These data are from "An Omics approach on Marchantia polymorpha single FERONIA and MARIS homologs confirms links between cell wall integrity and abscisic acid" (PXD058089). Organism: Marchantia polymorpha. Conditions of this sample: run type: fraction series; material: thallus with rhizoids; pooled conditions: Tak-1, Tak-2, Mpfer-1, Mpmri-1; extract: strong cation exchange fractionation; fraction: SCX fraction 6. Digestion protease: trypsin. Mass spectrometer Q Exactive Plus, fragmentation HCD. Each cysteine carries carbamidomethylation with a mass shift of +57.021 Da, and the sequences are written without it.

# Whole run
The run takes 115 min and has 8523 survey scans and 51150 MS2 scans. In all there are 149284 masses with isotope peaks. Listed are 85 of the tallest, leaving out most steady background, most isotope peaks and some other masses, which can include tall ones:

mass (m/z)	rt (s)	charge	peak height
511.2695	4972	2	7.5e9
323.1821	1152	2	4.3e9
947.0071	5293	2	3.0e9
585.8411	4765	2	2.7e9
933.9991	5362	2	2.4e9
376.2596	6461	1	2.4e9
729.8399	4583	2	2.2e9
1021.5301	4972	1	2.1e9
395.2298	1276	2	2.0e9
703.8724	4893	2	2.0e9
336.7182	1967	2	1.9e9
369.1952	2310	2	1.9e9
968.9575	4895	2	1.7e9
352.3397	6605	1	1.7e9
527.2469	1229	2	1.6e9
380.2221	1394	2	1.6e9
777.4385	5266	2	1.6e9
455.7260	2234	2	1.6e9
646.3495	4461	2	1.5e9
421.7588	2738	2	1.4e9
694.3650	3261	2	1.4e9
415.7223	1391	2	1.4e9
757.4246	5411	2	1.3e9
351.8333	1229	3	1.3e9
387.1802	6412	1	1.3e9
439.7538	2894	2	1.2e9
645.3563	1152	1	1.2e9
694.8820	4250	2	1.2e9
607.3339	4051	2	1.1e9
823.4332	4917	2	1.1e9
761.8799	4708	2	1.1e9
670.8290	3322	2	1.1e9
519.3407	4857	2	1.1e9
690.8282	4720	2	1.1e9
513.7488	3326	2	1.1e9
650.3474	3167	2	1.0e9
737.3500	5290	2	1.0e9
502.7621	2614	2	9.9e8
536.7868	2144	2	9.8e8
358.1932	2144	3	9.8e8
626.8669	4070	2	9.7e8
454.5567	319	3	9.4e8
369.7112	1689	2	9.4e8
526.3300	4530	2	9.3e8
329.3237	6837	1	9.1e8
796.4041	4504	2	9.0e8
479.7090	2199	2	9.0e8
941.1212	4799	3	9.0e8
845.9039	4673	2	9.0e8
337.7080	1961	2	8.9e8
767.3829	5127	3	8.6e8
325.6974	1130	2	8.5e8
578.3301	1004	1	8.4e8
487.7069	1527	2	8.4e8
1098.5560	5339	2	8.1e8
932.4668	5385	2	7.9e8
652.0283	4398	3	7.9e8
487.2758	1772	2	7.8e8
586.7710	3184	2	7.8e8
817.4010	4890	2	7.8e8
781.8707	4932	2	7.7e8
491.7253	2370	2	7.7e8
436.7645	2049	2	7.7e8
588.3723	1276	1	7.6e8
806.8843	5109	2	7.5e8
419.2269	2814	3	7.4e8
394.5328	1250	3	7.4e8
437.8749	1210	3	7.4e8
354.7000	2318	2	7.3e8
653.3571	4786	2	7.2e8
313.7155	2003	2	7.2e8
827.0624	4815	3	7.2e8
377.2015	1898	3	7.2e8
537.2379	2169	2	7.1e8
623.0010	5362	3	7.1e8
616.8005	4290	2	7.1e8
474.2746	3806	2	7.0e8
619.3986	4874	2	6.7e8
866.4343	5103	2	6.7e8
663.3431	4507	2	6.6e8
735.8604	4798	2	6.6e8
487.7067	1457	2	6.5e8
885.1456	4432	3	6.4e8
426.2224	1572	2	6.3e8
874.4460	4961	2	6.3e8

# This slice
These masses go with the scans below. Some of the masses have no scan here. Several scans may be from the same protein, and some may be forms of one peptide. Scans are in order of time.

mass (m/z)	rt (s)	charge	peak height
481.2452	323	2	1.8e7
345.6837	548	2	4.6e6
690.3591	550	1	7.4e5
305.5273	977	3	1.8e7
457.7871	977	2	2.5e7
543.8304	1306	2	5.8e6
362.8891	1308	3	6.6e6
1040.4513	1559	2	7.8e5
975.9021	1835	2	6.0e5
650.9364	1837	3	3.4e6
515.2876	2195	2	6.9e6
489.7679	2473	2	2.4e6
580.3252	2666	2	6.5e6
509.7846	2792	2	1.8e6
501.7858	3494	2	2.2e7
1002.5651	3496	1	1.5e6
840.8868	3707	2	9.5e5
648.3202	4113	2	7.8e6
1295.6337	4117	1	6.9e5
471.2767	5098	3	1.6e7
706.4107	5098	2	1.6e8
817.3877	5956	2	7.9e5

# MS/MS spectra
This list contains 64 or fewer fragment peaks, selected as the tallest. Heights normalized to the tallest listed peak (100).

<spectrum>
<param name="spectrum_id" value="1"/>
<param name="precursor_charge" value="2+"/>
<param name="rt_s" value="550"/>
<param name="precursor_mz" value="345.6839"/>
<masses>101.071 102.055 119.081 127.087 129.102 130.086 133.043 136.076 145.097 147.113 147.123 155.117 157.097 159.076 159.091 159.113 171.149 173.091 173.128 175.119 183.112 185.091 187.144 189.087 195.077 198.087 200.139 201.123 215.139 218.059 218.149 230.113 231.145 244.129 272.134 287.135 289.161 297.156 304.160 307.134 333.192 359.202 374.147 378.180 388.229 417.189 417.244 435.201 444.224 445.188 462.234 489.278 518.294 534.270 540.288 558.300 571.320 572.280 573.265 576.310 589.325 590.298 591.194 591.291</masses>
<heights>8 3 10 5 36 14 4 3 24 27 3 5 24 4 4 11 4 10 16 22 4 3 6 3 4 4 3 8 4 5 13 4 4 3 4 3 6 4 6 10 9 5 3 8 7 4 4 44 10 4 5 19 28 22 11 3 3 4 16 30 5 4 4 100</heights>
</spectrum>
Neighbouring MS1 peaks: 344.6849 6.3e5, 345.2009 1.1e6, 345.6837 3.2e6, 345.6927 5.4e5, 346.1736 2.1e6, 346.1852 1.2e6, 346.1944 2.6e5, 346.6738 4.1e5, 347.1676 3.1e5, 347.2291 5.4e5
Peak identities: 591.291 [y6] | 435.201 [y4] | 129.102 [a2] | 147.113 [y1] | 157.097 [b2] | 534.270 [y5] | 130.086 [y1-NH3] | 218.149 [y2] | 201.123 [y2-NH3] | 378.180 [y3] | 218.059 [int GC] | 133.043 [immonium C(cam)] | 417.189 [y4-H2O] | 374.147 [int GVGC] | 200.139 [y2-H2O]
Possible sequences:
- VGVGCAK - 0.99

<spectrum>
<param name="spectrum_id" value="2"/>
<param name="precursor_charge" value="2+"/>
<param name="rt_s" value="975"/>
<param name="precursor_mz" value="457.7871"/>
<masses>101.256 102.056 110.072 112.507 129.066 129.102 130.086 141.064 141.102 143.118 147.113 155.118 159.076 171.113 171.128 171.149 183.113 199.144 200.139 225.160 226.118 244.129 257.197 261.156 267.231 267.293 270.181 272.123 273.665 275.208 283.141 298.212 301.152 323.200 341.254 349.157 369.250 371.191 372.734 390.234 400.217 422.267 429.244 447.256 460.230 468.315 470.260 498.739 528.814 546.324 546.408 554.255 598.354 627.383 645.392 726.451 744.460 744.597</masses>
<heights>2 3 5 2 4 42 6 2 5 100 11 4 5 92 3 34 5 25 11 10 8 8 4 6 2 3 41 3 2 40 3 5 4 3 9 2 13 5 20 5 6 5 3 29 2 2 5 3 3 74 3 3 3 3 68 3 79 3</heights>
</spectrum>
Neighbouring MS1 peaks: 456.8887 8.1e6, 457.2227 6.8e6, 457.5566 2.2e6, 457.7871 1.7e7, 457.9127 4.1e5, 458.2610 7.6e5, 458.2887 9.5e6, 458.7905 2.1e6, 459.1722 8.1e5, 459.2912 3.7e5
Peak identities: 143.118 [a2] | 171.113 [b2] | 744.460 [y7] | 546.324 [y5] | 645.392 [y6] | 129.102 [y1-H2O] | 270.181 [b3] | 275.208 [y2] | 171.149 [int VV-CO] | 447.256 [y4] | 199.144 [int VV] | 372.734 [y7++] | 369.250 [b4] | 147.113 [y1] | 341.254 [a4] | 244.129 [int DK] | 400.217 [int VGDK] | 130.086 [y1-NH3] | 422.267 [y8++] | 371.191 [int VVGD] | 298.212 [int VVV] | 390.234 [y3] | 301.152 [int GDK] | 257.197 [y2-H2O] | 627.383 [y6-H2O] | 726.451 [y7-H2O] | 429.244 [y4-H2O] | 323.200 [y6++] | 272.123 [int VGD] | 273.665 [y5++] | 468.315 [b5]
Possible sequences:
- AVVVVGDKK - 0.99

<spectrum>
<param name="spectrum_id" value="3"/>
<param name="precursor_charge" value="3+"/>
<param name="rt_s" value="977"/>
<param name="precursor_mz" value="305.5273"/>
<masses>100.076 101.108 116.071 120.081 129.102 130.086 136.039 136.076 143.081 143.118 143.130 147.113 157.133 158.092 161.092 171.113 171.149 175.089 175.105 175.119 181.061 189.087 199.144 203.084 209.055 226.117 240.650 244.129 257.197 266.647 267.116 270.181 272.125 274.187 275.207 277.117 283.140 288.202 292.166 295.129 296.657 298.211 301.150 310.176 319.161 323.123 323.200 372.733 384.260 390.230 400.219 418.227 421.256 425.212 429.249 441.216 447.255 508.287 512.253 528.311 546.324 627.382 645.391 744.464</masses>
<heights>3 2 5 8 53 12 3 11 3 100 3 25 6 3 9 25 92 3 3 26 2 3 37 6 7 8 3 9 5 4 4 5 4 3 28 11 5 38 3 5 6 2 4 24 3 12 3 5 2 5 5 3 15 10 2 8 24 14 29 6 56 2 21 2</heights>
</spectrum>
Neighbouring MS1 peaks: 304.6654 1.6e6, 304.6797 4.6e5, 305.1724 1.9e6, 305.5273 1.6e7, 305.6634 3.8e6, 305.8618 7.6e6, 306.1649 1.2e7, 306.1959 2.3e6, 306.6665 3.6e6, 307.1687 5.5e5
The same neutral mass as scan 2, at another charge and at about the same time. The peaks in common include that scan's y2, y3, y4, y5, y6, y6++, y7 and y7++.
Peak identities: 143.118 [a2] | 546.324 [y5] | 129.102 [y1-H2O] | 275.207 [y2] | 171.113 [b2] | 147.113 [y1] | 447.255 [y4] | 645.391 [y6] | 130.086 [y1-NH3] | 528.311 [y5-H2O] | 400.219 [int VGDK] | 257.197 [y2-H2O] | 270.181 [b3] | 390.230 [y3] | 372.733 [y7++] | 301.150 [int GDK] | 272.125 [int VGD] | 323.200 [y6++] | 744.464 [y7] | 298.211 [int VVV] | 627.382 [y6-H2O] | 429.249 [y4-H2O] | 101.108 [immonium K]
Possible sequences:
- AVVVVGDKK - 0.99

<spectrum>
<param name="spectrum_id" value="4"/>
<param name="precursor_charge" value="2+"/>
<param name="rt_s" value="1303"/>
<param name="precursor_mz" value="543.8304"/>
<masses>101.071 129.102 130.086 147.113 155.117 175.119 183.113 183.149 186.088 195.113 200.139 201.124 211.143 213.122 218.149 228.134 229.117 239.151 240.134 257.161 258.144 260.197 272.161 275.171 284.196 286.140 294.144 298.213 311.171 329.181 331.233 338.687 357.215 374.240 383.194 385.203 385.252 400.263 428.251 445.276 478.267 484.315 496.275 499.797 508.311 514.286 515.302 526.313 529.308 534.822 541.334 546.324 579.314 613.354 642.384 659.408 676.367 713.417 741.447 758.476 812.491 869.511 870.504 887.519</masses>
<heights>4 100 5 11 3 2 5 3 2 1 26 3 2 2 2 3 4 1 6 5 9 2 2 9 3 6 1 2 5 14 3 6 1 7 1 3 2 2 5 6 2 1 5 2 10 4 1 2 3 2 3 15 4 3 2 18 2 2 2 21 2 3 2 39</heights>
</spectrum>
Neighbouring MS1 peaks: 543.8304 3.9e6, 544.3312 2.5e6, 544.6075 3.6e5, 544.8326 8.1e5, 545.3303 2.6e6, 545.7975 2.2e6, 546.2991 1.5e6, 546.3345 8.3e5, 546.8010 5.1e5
Peak identities: 129.102 [y1-H2O] | 887.519 [y8] | 200.139 [b2] | 758.476 [y7] | 659.408 [y6] | 546.324 [y5] | 329.181 [b3] | 147.113 [y1] | 508.311 [y9++] | 258.144 [y2-NH3] | 275.171 [y2] | 374.240 [y3] | 445.276 [y4] | 428.251 [b4] | 311.171 [b3-H2O] | 183.113 [b2-NH3] | 257.161 [y2-H2O] | 130.086 [y1-NH3] | 229.117 [int EV] | 101.071 [immonium Q] | 869.511 [y8-H2O] | 201.124 [int EV-CO] | 228.134 [int VQ] | 541.334 [b5] | 713.417 [b7] | 499.797 [y9-NH3++] | 812.491 [b8] | 741.447 [y7-NH3] | 272.161 [int TAV] | 642.384 [b6] | 534.822 [parent-H2O++] | 357.215 [b7++]
Possible sequences:
- AKEVITAVQK - 0.99

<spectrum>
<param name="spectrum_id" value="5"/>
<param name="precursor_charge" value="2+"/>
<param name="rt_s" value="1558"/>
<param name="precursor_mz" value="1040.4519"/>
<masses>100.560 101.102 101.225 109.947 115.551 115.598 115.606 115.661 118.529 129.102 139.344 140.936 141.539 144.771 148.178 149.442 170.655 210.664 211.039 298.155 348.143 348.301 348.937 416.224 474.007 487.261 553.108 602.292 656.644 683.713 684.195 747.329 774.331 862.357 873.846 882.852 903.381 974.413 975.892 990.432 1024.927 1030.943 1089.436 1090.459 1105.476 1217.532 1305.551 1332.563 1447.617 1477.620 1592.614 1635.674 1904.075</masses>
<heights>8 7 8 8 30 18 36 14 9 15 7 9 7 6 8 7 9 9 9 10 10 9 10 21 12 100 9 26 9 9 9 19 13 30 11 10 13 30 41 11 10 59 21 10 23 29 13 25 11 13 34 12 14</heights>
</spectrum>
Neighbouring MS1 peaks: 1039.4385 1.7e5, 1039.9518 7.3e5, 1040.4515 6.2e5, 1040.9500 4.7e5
Peak identities: 487.261 [y5] | 1030.943 [parent-H2O++] | 975.892 [y18++] | 1592.614 [b14] | 974.413 [y10] | 862.357 [b7] | 1217.532 [y12] | 602.292 [y6] | 1332.563 [y13] | 1105.476 [b9] | 416.224 [y4] | 1089.436 [y11] | 747.329 [b6] | 774.331 [y8] | 903.381 [y9] | 1477.620 [b13] | 1305.551 [b11] | 1635.674 [y16] | 1447.617 [y14] | 873.846 [y17-H2O++] | 882.852 [y17++] | 298.155 [b2-NH3]
Possible sequences:
- KWESTDDKDAEGDDAPSGR selected as M+1 - 0.99

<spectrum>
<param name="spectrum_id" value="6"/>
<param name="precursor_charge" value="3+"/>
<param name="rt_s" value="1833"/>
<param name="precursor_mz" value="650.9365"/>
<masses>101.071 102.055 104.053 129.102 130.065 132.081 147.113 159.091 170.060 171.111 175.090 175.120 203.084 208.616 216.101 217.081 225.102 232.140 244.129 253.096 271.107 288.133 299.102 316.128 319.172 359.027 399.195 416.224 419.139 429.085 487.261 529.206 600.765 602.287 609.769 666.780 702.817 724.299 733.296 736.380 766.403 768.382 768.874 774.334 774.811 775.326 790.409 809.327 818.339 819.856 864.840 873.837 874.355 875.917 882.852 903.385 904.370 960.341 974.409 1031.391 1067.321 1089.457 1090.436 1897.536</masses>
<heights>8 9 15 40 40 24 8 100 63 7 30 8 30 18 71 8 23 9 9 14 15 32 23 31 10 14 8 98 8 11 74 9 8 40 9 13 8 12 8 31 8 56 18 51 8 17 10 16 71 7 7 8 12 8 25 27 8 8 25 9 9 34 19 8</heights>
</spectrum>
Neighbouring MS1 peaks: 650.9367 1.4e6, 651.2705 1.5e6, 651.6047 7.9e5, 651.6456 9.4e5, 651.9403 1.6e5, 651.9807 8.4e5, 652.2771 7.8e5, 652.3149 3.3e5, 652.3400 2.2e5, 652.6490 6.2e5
Peak identities: 159.091 [immonium W] | 416.224 [y4] | 487.261 [y5] | 818.339 [y16++] | 774.334 [y8] | 602.287 [y6] | 1089.457 [y11] | 288.133 [a2] | 316.128 [b2] | 903.385 [y9] | 974.409 [y10] | 882.852 [y17++] | 208.616 [y4++] | 809.327 [y16-H2O++] | 666.780 [y13++] | 874.355 [y17-NH3++] | 724.299 [y14++] | 319.172 [y3] | 102.055 [immonium E] | 244.129 [int DK] | 232.140 [y2] | 1031.391 [b9-NH3] | 419.139 [int STDD] | 175.120 [y1] | 399.195 [y4-NH3] | 774.811 [y15++] | 217.081 [int ES] | 600.765 [y12-NH3++]
Possible sequences:
- WESTDDKDAEGDDAPSGR - 0.99

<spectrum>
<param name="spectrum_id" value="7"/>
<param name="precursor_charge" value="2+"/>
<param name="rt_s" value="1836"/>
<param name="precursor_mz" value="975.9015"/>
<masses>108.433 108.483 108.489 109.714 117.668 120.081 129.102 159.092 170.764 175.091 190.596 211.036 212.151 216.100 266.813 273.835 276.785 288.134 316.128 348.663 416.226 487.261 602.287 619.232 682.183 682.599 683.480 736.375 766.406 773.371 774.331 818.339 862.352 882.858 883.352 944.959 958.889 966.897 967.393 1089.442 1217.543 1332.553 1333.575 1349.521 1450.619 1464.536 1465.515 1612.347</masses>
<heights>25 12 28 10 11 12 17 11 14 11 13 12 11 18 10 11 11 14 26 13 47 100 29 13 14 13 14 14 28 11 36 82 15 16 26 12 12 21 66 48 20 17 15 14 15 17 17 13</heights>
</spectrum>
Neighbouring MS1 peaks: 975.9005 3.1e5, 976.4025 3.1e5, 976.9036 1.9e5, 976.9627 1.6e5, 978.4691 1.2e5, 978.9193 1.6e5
The same neutral mass as scan 6, in a different charge state and at about the same time. Recurring here: scan 6's b2, y4, y5, y6, y8, y11, y16++ and y17++.
Peak identities: 487.261 [y5] | 818.339 [y16++] | 967.393 [parent-NH3++] | 1089.442 [y11] | 416.226 [y4] | 774.331 [y8] | 602.287 [y6] | 316.128 [b2] | 883.352 [y17++ isotope] | 966.897 [parent-H2O++] | 1217.543 [y12] | 1464.536 [b13] | 1332.553 [y13] | 882.858 [y17++] | 862.352 [b7] | 288.134 [a2] | 1349.521 [b12] | 619.232 [b5] | 159.092 [immonium W]
Possible sequences:
- WESTDDKDAEGDDAPSGR - 0.99

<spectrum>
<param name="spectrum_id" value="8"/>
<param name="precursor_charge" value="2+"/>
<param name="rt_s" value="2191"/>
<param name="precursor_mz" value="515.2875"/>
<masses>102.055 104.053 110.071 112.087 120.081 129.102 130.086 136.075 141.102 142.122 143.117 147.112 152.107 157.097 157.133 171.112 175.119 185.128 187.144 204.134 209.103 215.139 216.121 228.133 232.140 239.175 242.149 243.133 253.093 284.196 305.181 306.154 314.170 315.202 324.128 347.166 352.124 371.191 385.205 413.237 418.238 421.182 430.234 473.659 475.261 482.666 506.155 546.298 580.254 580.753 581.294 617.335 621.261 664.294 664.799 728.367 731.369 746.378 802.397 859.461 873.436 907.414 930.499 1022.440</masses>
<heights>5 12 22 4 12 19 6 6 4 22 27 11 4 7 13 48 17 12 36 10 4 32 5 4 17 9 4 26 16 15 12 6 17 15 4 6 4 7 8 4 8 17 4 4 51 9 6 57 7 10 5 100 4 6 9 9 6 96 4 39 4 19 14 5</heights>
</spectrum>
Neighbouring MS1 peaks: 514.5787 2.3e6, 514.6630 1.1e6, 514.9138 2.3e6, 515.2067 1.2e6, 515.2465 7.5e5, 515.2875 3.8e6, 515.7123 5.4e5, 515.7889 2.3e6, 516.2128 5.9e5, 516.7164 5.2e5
Peak identities: 617.335 [y7] | 746.378 [y8] | 546.298 [y6] | 475.261 [y5] | 171.112 [b2] | 859.461 [y9] | 215.139 [int IE-CO] | 143.117 [a2] | 243.133 [int IE] | 314.170 [int AIE] | 175.119 [y1] | 284.196 [b3] | 930.499 [y10] | 157.133 [int AI-CO] | 185.128 [int AI] | 728.367 [y8-H2O] | 418.238 [y4] | 385.205 [int AIEA] | 102.055 [immonium E] | 112.087 [immonium R-NH3] | 430.234 [y9++] | 413.237 [b4]
Possible sequences:
- VAIEAAGGSVR - 0.99

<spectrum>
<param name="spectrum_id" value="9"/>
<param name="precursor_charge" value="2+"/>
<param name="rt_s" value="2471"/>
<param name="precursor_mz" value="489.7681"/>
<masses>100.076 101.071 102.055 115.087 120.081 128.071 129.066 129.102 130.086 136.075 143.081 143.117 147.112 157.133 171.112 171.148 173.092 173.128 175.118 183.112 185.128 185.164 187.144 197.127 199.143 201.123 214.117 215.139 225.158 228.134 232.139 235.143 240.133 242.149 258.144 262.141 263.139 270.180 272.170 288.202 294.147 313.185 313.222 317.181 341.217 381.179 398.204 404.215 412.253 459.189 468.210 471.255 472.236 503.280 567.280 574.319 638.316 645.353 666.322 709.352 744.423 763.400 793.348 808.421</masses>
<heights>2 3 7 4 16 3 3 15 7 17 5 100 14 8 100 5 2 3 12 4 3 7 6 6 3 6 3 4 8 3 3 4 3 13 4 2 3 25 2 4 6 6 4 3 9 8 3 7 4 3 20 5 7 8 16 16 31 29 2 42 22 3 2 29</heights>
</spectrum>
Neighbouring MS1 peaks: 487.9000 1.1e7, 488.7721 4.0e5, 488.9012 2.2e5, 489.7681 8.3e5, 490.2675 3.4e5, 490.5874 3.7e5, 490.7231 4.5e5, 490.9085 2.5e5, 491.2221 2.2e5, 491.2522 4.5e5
Peak identities: 171.112 [b2] | 143.117 [a2] | 709.352 [y7] | 638.316 [y6] | 808.421 [y8] | 645.353 [y7-CH4SO] | 270.180 [b3] | 744.423 [y8-CH4SO] | 468.210 [y4] | 567.280 [y5] | 574.319 [y6-CH4SO] | 129.102 [y1-H2O] | 147.112 [y1] | 242.149 [int VAA] | 341.217 [b4] | 503.280 [y5-CH4SO] | 381.179 [y3] | 404.215 [y4-CH4SO] | 130.086 [y1-NH3] | 294.147 [y2] | 143.081 [int AA] | 171.148 [int VV-CO] | 258.144 [int AVS] | 313.222 [a4] | 412.253 [b5] | 115.087 [int AA-CO] | 199.143 [int VV] | 317.181 [y3-CH4SO] | 240.133 [int AVS-H2O]
Possible sequences:
- AVVAAVSSM[+15.9949]K - 0.99

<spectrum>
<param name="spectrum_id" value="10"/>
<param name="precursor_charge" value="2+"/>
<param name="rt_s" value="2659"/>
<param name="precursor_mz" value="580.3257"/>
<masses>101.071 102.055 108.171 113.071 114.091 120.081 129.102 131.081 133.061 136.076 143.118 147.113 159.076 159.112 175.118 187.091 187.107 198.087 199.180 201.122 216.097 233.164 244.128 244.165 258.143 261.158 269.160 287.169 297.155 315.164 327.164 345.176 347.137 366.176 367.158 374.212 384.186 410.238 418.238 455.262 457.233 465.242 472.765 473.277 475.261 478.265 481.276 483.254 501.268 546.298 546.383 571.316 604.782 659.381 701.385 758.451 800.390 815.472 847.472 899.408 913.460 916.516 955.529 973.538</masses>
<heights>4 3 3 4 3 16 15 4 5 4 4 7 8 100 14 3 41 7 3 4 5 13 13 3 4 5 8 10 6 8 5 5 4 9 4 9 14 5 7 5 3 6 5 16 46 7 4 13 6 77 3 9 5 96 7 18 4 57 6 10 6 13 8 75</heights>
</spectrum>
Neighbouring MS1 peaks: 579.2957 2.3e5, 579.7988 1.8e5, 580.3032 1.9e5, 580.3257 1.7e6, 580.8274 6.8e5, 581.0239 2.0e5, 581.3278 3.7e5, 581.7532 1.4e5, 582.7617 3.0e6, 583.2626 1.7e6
Peak identities: 159.112 [a2] | 659.381 [y7] | 546.298 [y6] | 973.538 [y11] | 815.472 [y9] | 475.261 [y5] | 187.107 [b2] | 758.451 [y8] | 384.186 [b5-H2O] | 175.118 [y1] | 483.254 [b6-H2O] | 916.516 [y10] | 244.128 [b3] | 571.316 [parent-H2O++] | 315.164 [int VGTG] | 159.076 [int GT] | 955.529 [y11-H2O] | 198.087 [int GTG-H2O] | 478.265 [y11-H2O++] | 418.238 [y4] | 501.268 [b6] | 327.164 [b4-H2O] | 345.176 [b4] | 216.097 [int GTG] | 258.143 [int VGT] | 131.081 [int GT-CO]
Possible sequences:
- SVGTGVIAGGSVR - 0.99

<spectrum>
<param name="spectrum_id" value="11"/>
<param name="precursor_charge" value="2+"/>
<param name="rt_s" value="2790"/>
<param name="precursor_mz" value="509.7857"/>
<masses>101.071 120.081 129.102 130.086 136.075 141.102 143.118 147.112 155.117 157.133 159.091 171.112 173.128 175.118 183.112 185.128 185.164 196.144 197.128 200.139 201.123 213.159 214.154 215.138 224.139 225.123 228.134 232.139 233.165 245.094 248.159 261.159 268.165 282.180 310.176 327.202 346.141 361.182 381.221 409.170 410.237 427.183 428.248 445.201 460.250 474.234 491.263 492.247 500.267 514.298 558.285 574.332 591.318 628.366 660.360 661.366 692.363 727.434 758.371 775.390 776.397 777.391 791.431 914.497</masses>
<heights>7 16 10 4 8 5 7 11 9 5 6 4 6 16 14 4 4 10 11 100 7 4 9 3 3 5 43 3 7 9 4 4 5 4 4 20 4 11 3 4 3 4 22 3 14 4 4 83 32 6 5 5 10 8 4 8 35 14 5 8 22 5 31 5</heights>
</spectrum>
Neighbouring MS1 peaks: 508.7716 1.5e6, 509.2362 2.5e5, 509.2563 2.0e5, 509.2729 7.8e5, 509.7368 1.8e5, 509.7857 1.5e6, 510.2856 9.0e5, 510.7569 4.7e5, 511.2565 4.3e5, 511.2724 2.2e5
Peak identities: 200.139 [a2] | 492.247 [y4] | 228.134 [b2] | 692.363 [y6] | 791.431 [y7] | 428.248 [b4] | 327.202 [b3] | 183.112 [int VT-H2O] | 727.434 [y7-CH4SO] | 147.112 [y1] | 197.128 [int VP] | 129.102 [y1-H2O] | 591.318 [y5] | 245.094 [int PM[+15.9949]] | 628.366 [y6-CH4SO] | 201.123 [int VT] | 173.128 [int VT-CO] | 130.086 [y1-NH3] | 185.164 [int LV-CO] | 310.176 [b3-NH3] | 474.234 [y4-H2O] | 248.159 [y2] | 346.141 [int PM[+15.9949]T] | 213.159 [int LV] | 410.237 [b4-H2O]
Possible sequences:
- NLVTVPM[+15.9949]TK - 0.99

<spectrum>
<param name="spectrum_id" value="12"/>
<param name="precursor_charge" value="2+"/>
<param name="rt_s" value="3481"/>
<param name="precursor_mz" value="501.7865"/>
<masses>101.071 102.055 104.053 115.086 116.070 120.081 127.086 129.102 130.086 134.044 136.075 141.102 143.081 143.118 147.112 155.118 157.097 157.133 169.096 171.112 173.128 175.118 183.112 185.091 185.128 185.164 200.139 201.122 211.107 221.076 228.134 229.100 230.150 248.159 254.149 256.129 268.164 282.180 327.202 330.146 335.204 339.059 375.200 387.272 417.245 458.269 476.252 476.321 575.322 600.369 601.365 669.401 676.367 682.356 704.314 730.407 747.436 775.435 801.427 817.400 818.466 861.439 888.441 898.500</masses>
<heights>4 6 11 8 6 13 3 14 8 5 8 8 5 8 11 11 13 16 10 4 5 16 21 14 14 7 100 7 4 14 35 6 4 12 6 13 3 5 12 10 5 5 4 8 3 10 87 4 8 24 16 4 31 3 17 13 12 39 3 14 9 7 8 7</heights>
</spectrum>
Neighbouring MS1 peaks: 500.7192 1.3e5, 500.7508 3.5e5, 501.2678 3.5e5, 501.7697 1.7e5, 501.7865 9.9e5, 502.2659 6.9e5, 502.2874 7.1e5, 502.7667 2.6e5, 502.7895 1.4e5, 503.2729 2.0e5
Relative to scan 11, this peptide measures about 16.00 Da lighter. Recurring here: that scan's b2, b3, y1 and y2. Shifted by that mass: scan 11's y4 to 476.252, y5 to 575.322, y6 to 676.367, y7 to 775.435.
Peak identities: 200.139 [a2] | 476.252 [y4] | 775.435 [y7] | 228.134 [b2] | 676.367 [y6] | 183.112 [int VT-H2O] | 129.102 [y1-H2O] | 327.202 [b3] | 248.159 [y2] | 147.112 [y1] | 104.053 [immonium M] | 330.146 [int PMT] | 575.322 [y5] | 130.086 [y1-NH3] | 201.122 [int VT] | 229.100 [int PM] | 173.128 [int VT-CO] | 230.150 [y2-H2O] | 211.107 [b2-NH3]
Possible sequences:
- NLVTVPMTK - 0.99

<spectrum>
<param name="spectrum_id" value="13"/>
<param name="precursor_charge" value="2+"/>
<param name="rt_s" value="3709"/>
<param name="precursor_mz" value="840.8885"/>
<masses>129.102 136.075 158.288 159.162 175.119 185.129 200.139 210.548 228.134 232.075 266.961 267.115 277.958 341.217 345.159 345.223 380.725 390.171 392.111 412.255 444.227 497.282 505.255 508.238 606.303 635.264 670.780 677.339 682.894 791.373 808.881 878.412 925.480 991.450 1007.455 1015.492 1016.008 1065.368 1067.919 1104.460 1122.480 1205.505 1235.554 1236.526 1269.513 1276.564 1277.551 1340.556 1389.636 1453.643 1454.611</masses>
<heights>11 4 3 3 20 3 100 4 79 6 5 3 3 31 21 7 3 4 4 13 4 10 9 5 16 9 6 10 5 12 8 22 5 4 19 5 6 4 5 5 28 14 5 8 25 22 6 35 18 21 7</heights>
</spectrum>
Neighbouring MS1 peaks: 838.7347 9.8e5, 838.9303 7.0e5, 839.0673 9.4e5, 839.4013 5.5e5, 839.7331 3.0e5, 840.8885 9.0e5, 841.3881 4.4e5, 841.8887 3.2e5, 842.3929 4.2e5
Peak identities: no ion series assigned
Possible sequences: none found

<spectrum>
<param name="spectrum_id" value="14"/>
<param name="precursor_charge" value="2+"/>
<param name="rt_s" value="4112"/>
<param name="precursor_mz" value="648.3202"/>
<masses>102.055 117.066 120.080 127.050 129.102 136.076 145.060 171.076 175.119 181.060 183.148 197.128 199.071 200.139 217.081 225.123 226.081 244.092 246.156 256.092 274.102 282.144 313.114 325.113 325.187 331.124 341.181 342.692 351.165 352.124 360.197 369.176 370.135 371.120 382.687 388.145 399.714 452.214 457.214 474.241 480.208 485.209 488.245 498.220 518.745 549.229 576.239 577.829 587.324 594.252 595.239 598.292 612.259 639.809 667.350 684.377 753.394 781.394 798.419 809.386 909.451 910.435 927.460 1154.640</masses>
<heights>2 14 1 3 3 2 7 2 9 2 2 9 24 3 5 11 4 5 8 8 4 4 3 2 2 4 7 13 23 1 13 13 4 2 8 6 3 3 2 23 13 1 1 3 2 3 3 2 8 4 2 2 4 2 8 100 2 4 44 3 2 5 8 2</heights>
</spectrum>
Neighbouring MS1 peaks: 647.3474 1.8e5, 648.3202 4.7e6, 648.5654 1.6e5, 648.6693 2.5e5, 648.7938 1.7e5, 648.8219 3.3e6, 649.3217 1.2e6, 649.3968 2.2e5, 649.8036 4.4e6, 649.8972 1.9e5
Peak identities: 684.377 [y6] | 798.419 [y7] | 199.071 [int SE-H2O] | 474.241 [y4] | 351.165 [b4-H2O] | 117.066 [int GS-CO] | 342.692 [y6++] | 369.176 [b4] | 480.208 [b5-H2O] | 360.197 [y3] | 225.123 [b2] | 197.128 [a2] | 175.119 [y1] | 667.350 [y6-NH3] | 927.460 [y8] | 246.156 [y2] | 256.092 [int GSE-H2O] | 587.324 [y5] | 341.181 [a4] | 145.060 [int GS] | 388.145 [int GSEN] | 244.092 [int EN] | 217.081 [int SE] | 910.435 [y8-NH3] | 331.124 [int SEN] | 274.102 [int GSE] | 282.144 [b3] | 226.081 [int EN-H2O] | 612.259 [b6] | 594.252 [b6-H2O] | 781.394 [y7-NH3] | 313.114 [int SEN-H2O] | 127.050 [int GS-H2O] | 498.220 [b5] | 399.714 [y7++] | 325.187 [int NPL] | 102.055 [immonium E] | 457.214 [y4-NH3] | 909.451 [y8-H2O] | 639.809 [parent-NH3++] | 595.239 [b6-NH3]
Possible sequences:
- [-17.0265]-QIGSENPLNNAR - 0.99

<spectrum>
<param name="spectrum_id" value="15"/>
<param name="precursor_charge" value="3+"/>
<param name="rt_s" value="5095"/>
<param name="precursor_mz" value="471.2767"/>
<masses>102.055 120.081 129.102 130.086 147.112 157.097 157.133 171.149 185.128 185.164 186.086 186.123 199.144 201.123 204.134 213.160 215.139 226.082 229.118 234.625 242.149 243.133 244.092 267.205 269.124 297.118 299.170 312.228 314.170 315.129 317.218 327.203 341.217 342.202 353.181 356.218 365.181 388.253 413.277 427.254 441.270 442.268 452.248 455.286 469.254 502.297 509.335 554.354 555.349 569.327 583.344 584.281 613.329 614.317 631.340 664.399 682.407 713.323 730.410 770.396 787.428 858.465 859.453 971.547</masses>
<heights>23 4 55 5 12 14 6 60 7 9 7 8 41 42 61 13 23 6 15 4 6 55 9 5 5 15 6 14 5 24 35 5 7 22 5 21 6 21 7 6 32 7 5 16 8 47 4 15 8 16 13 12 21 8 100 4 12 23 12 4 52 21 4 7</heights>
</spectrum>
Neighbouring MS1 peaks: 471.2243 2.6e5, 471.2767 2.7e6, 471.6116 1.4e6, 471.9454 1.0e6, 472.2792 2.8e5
Peak identities: 631.340 [y6] | 204.134 [y2] | 171.149 [a2] | 129.102 [y1-H2O] | 243.133 [int LE] | 787.428 [y8] | 502.297 [y5] | 201.123 [int VE-CO] | 199.144 [b2] | 317.218 [y3] | 441.270 [b4] | 315.129 [int ENA] | 102.055 [immonium E] | 215.139 [int LE-CO] | 342.202 [int VLE] | 613.329 [y6-H2O] | 356.218 [int LEL] | 388.253 [y4] | 858.465 [y9] | 455.286 [int VLEL] | 554.354 [b5] | 297.118 [int ENA-H2O] | 229.118 [int VE] | 157.097 [int GV] | 312.228 [b3] | 213.160 [int VL] | 682.407 [b7] | 730.410 [y7] | 147.112 [y1] | 185.164 [int VL-CO] | 244.092 [int EN] | 614.317 [y6-NH3] | 186.123 [y2-H2O] | 341.217 [int LAGV] | 971.547 [y10] | 186.086 [int NA] | 185.128 [int LA] | 413.277 [a4] | 299.170 [int NAL] | 427.254 [int LELA] | 157.133 [int LA-CO] | 242.149 [int LAG] | 226.082 [int EN-H2O] | 314.170 [int ELA] | 130.086 [y1-NH3] | 770.396 [y8-NH3] | 664.399 [b7-H2O]
Possible sequences:
- VVLELAGVENALGK - 0.99

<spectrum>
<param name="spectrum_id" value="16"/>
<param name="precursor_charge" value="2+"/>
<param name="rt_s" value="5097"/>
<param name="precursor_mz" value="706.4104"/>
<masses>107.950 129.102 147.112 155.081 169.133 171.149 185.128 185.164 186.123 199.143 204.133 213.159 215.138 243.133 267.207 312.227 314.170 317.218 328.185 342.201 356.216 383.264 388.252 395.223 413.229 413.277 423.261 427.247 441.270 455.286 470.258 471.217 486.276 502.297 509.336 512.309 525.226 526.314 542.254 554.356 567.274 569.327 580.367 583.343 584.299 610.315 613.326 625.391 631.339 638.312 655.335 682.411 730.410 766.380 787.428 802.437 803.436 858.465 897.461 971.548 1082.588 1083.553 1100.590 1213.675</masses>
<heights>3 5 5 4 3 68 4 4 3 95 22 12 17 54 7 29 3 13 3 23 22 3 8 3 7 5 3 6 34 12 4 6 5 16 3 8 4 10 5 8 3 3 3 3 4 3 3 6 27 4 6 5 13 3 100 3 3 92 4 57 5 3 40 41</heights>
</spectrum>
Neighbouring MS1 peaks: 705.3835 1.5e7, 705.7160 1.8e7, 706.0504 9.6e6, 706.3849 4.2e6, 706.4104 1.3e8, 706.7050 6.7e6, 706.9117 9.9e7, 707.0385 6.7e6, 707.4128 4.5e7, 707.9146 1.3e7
The same neutral mass as scan 15, in a different charge state and at about the same time. Shared peaks include that scan's y3, y4, y5, y6, y7, y8, y9 and y10.
Peak identities: 787.428 [y8] | 199.143 [b2] | 858.465 [y9] | 171.149 [a2] | 971.548 [y10] | 243.133 [int LE] | 1213.675 [y12] | 1100.590 [y11] | 441.270 [b4] | 312.227 [b3] | 631.339 [y6] | 342.201 [int VLE] | 204.133 [y2] | 356.216 [int LEL] | 215.138 [int LE-CO] | 502.297 [y5] | 730.410 [y7] | 317.218 [y3] | 455.286 [int VLEL] | 213.159 [int VL] | 388.252 [y4] | 554.356 [b5] | 625.391 [b6] | 1082.588 [y11-H2O] | 486.276 [y10++] | 413.277 [a4] | 682.411 [b7] | 147.112 [y1] | 129.102 [y1-H2O] | 185.128 [int LA] | 185.164 [int VL-CO] | 613.326 [y6-H2O] | 314.170 [int ELA] | 186.123 [y2-H2O] | 423.261 [b4-H2O]
Possible sequences:
- VVLELAGVENALGK - 0.99

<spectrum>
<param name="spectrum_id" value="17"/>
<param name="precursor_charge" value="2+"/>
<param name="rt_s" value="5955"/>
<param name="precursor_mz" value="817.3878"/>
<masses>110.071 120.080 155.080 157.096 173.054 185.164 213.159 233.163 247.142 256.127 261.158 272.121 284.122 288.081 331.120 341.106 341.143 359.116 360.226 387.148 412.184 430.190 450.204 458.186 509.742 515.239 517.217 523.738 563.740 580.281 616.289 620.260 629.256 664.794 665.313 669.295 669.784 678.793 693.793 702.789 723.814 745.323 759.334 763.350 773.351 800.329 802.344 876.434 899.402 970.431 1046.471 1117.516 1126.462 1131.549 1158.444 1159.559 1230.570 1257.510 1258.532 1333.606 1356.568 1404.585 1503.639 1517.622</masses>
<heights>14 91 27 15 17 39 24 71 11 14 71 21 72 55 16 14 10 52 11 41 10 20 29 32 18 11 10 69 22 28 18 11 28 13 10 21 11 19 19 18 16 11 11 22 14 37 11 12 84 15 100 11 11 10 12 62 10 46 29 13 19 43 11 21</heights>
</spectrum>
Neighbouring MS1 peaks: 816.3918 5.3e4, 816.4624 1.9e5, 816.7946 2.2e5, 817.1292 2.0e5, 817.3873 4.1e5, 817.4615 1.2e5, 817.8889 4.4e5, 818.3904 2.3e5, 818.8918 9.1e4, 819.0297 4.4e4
Peak identities: no ion series assigned
Possible sequences: no peptide assigned

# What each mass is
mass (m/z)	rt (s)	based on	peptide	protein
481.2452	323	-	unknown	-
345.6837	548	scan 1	VGVGCAK	Small ribosomal subunit protein uS5c (A0A176WU79)
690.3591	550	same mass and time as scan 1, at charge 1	VGVGCAK	Small ribosomal subunit protein uS5c (A0A176WU79)
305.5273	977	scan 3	AVVVVGDKK	Small ribosomal subunit protein uS5c (A0A176WU79)
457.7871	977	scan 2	AVVVVGDKK	Small ribosomal subunit protein uS5c (A0A176WU79)
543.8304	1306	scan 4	AKEVITAVQK	Small ribosomal subunit protein uS5c (A0A176WU79)
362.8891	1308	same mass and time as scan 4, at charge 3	AKEVITAVQK	Small ribosomal subunit protein uS5c (A0A176WU79)
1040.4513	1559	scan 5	KWESTDDKDAEGDDAPSGR selected as M+1	Small ribosomal subunit protein uS5c (A0A176WU79)
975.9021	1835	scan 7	WESTDDKDAEGDDAPSGR	Small ribosomal subunit protein uS5c (A0A176WU79)
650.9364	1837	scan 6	WESTDDKDAEGDDAPSGR	Small ribosomal subunit protein uS5c (A0A176WU79)
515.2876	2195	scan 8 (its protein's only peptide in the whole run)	VAIEAAGGSVR	Large ribosomal subunit protein uL15/eL18 domain-containing protein (A0A176WFP4) (rests on one peptide)
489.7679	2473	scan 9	AVVAAVSSM[+15.9949]K	Small ribosomal subunit protein uS5c (A0A176WU79)
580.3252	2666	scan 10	SVGTGVIAGGSVR	Small ribosomal subunit protein uS5c (A0A176WU79)
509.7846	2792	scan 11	NLVTVPM[+15.9949]TK	Small ribosomal subunit protein uS5c (A0A176WU79)
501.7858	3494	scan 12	NLVTVPMTK	Small ribosomal subunit protein uS5c (A0A176WU79)
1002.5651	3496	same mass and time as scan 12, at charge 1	NLVTVPMTK	Small ribosomal subunit protein uS5c (A0A176WU79)
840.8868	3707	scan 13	unknown	-
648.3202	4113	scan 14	[-17.0265]-QIGSENPLNNAR	Small ribosomal subunit protein uS5c (A0A176WU79)
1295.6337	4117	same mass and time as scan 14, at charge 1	[-17.0265]-QIGSENPLNNAR	Small ribosomal subunit protein uS5c (A0A176WU79)
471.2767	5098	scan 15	VVLELAGVENALGK	Small ribosomal subunit protein uS5c (A0A176WU79)
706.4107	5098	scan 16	VVLELAGVENALGK	Small ribosomal subunit protein uS5c (A0A176WU79)
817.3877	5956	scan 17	unknown	-

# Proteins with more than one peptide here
- Scans 1, 2, 3, 4, 5, 6, 7, 9, 10, 11, 12, 14, 15 and 16: 10 peptides of Small ribosomal subunit protein uS5c (AXG93_4346s1010, A0A176WU79). These scans cover residues 110-128, 179-187, 190-206, 214-222 and 245-293 of its 311 residues.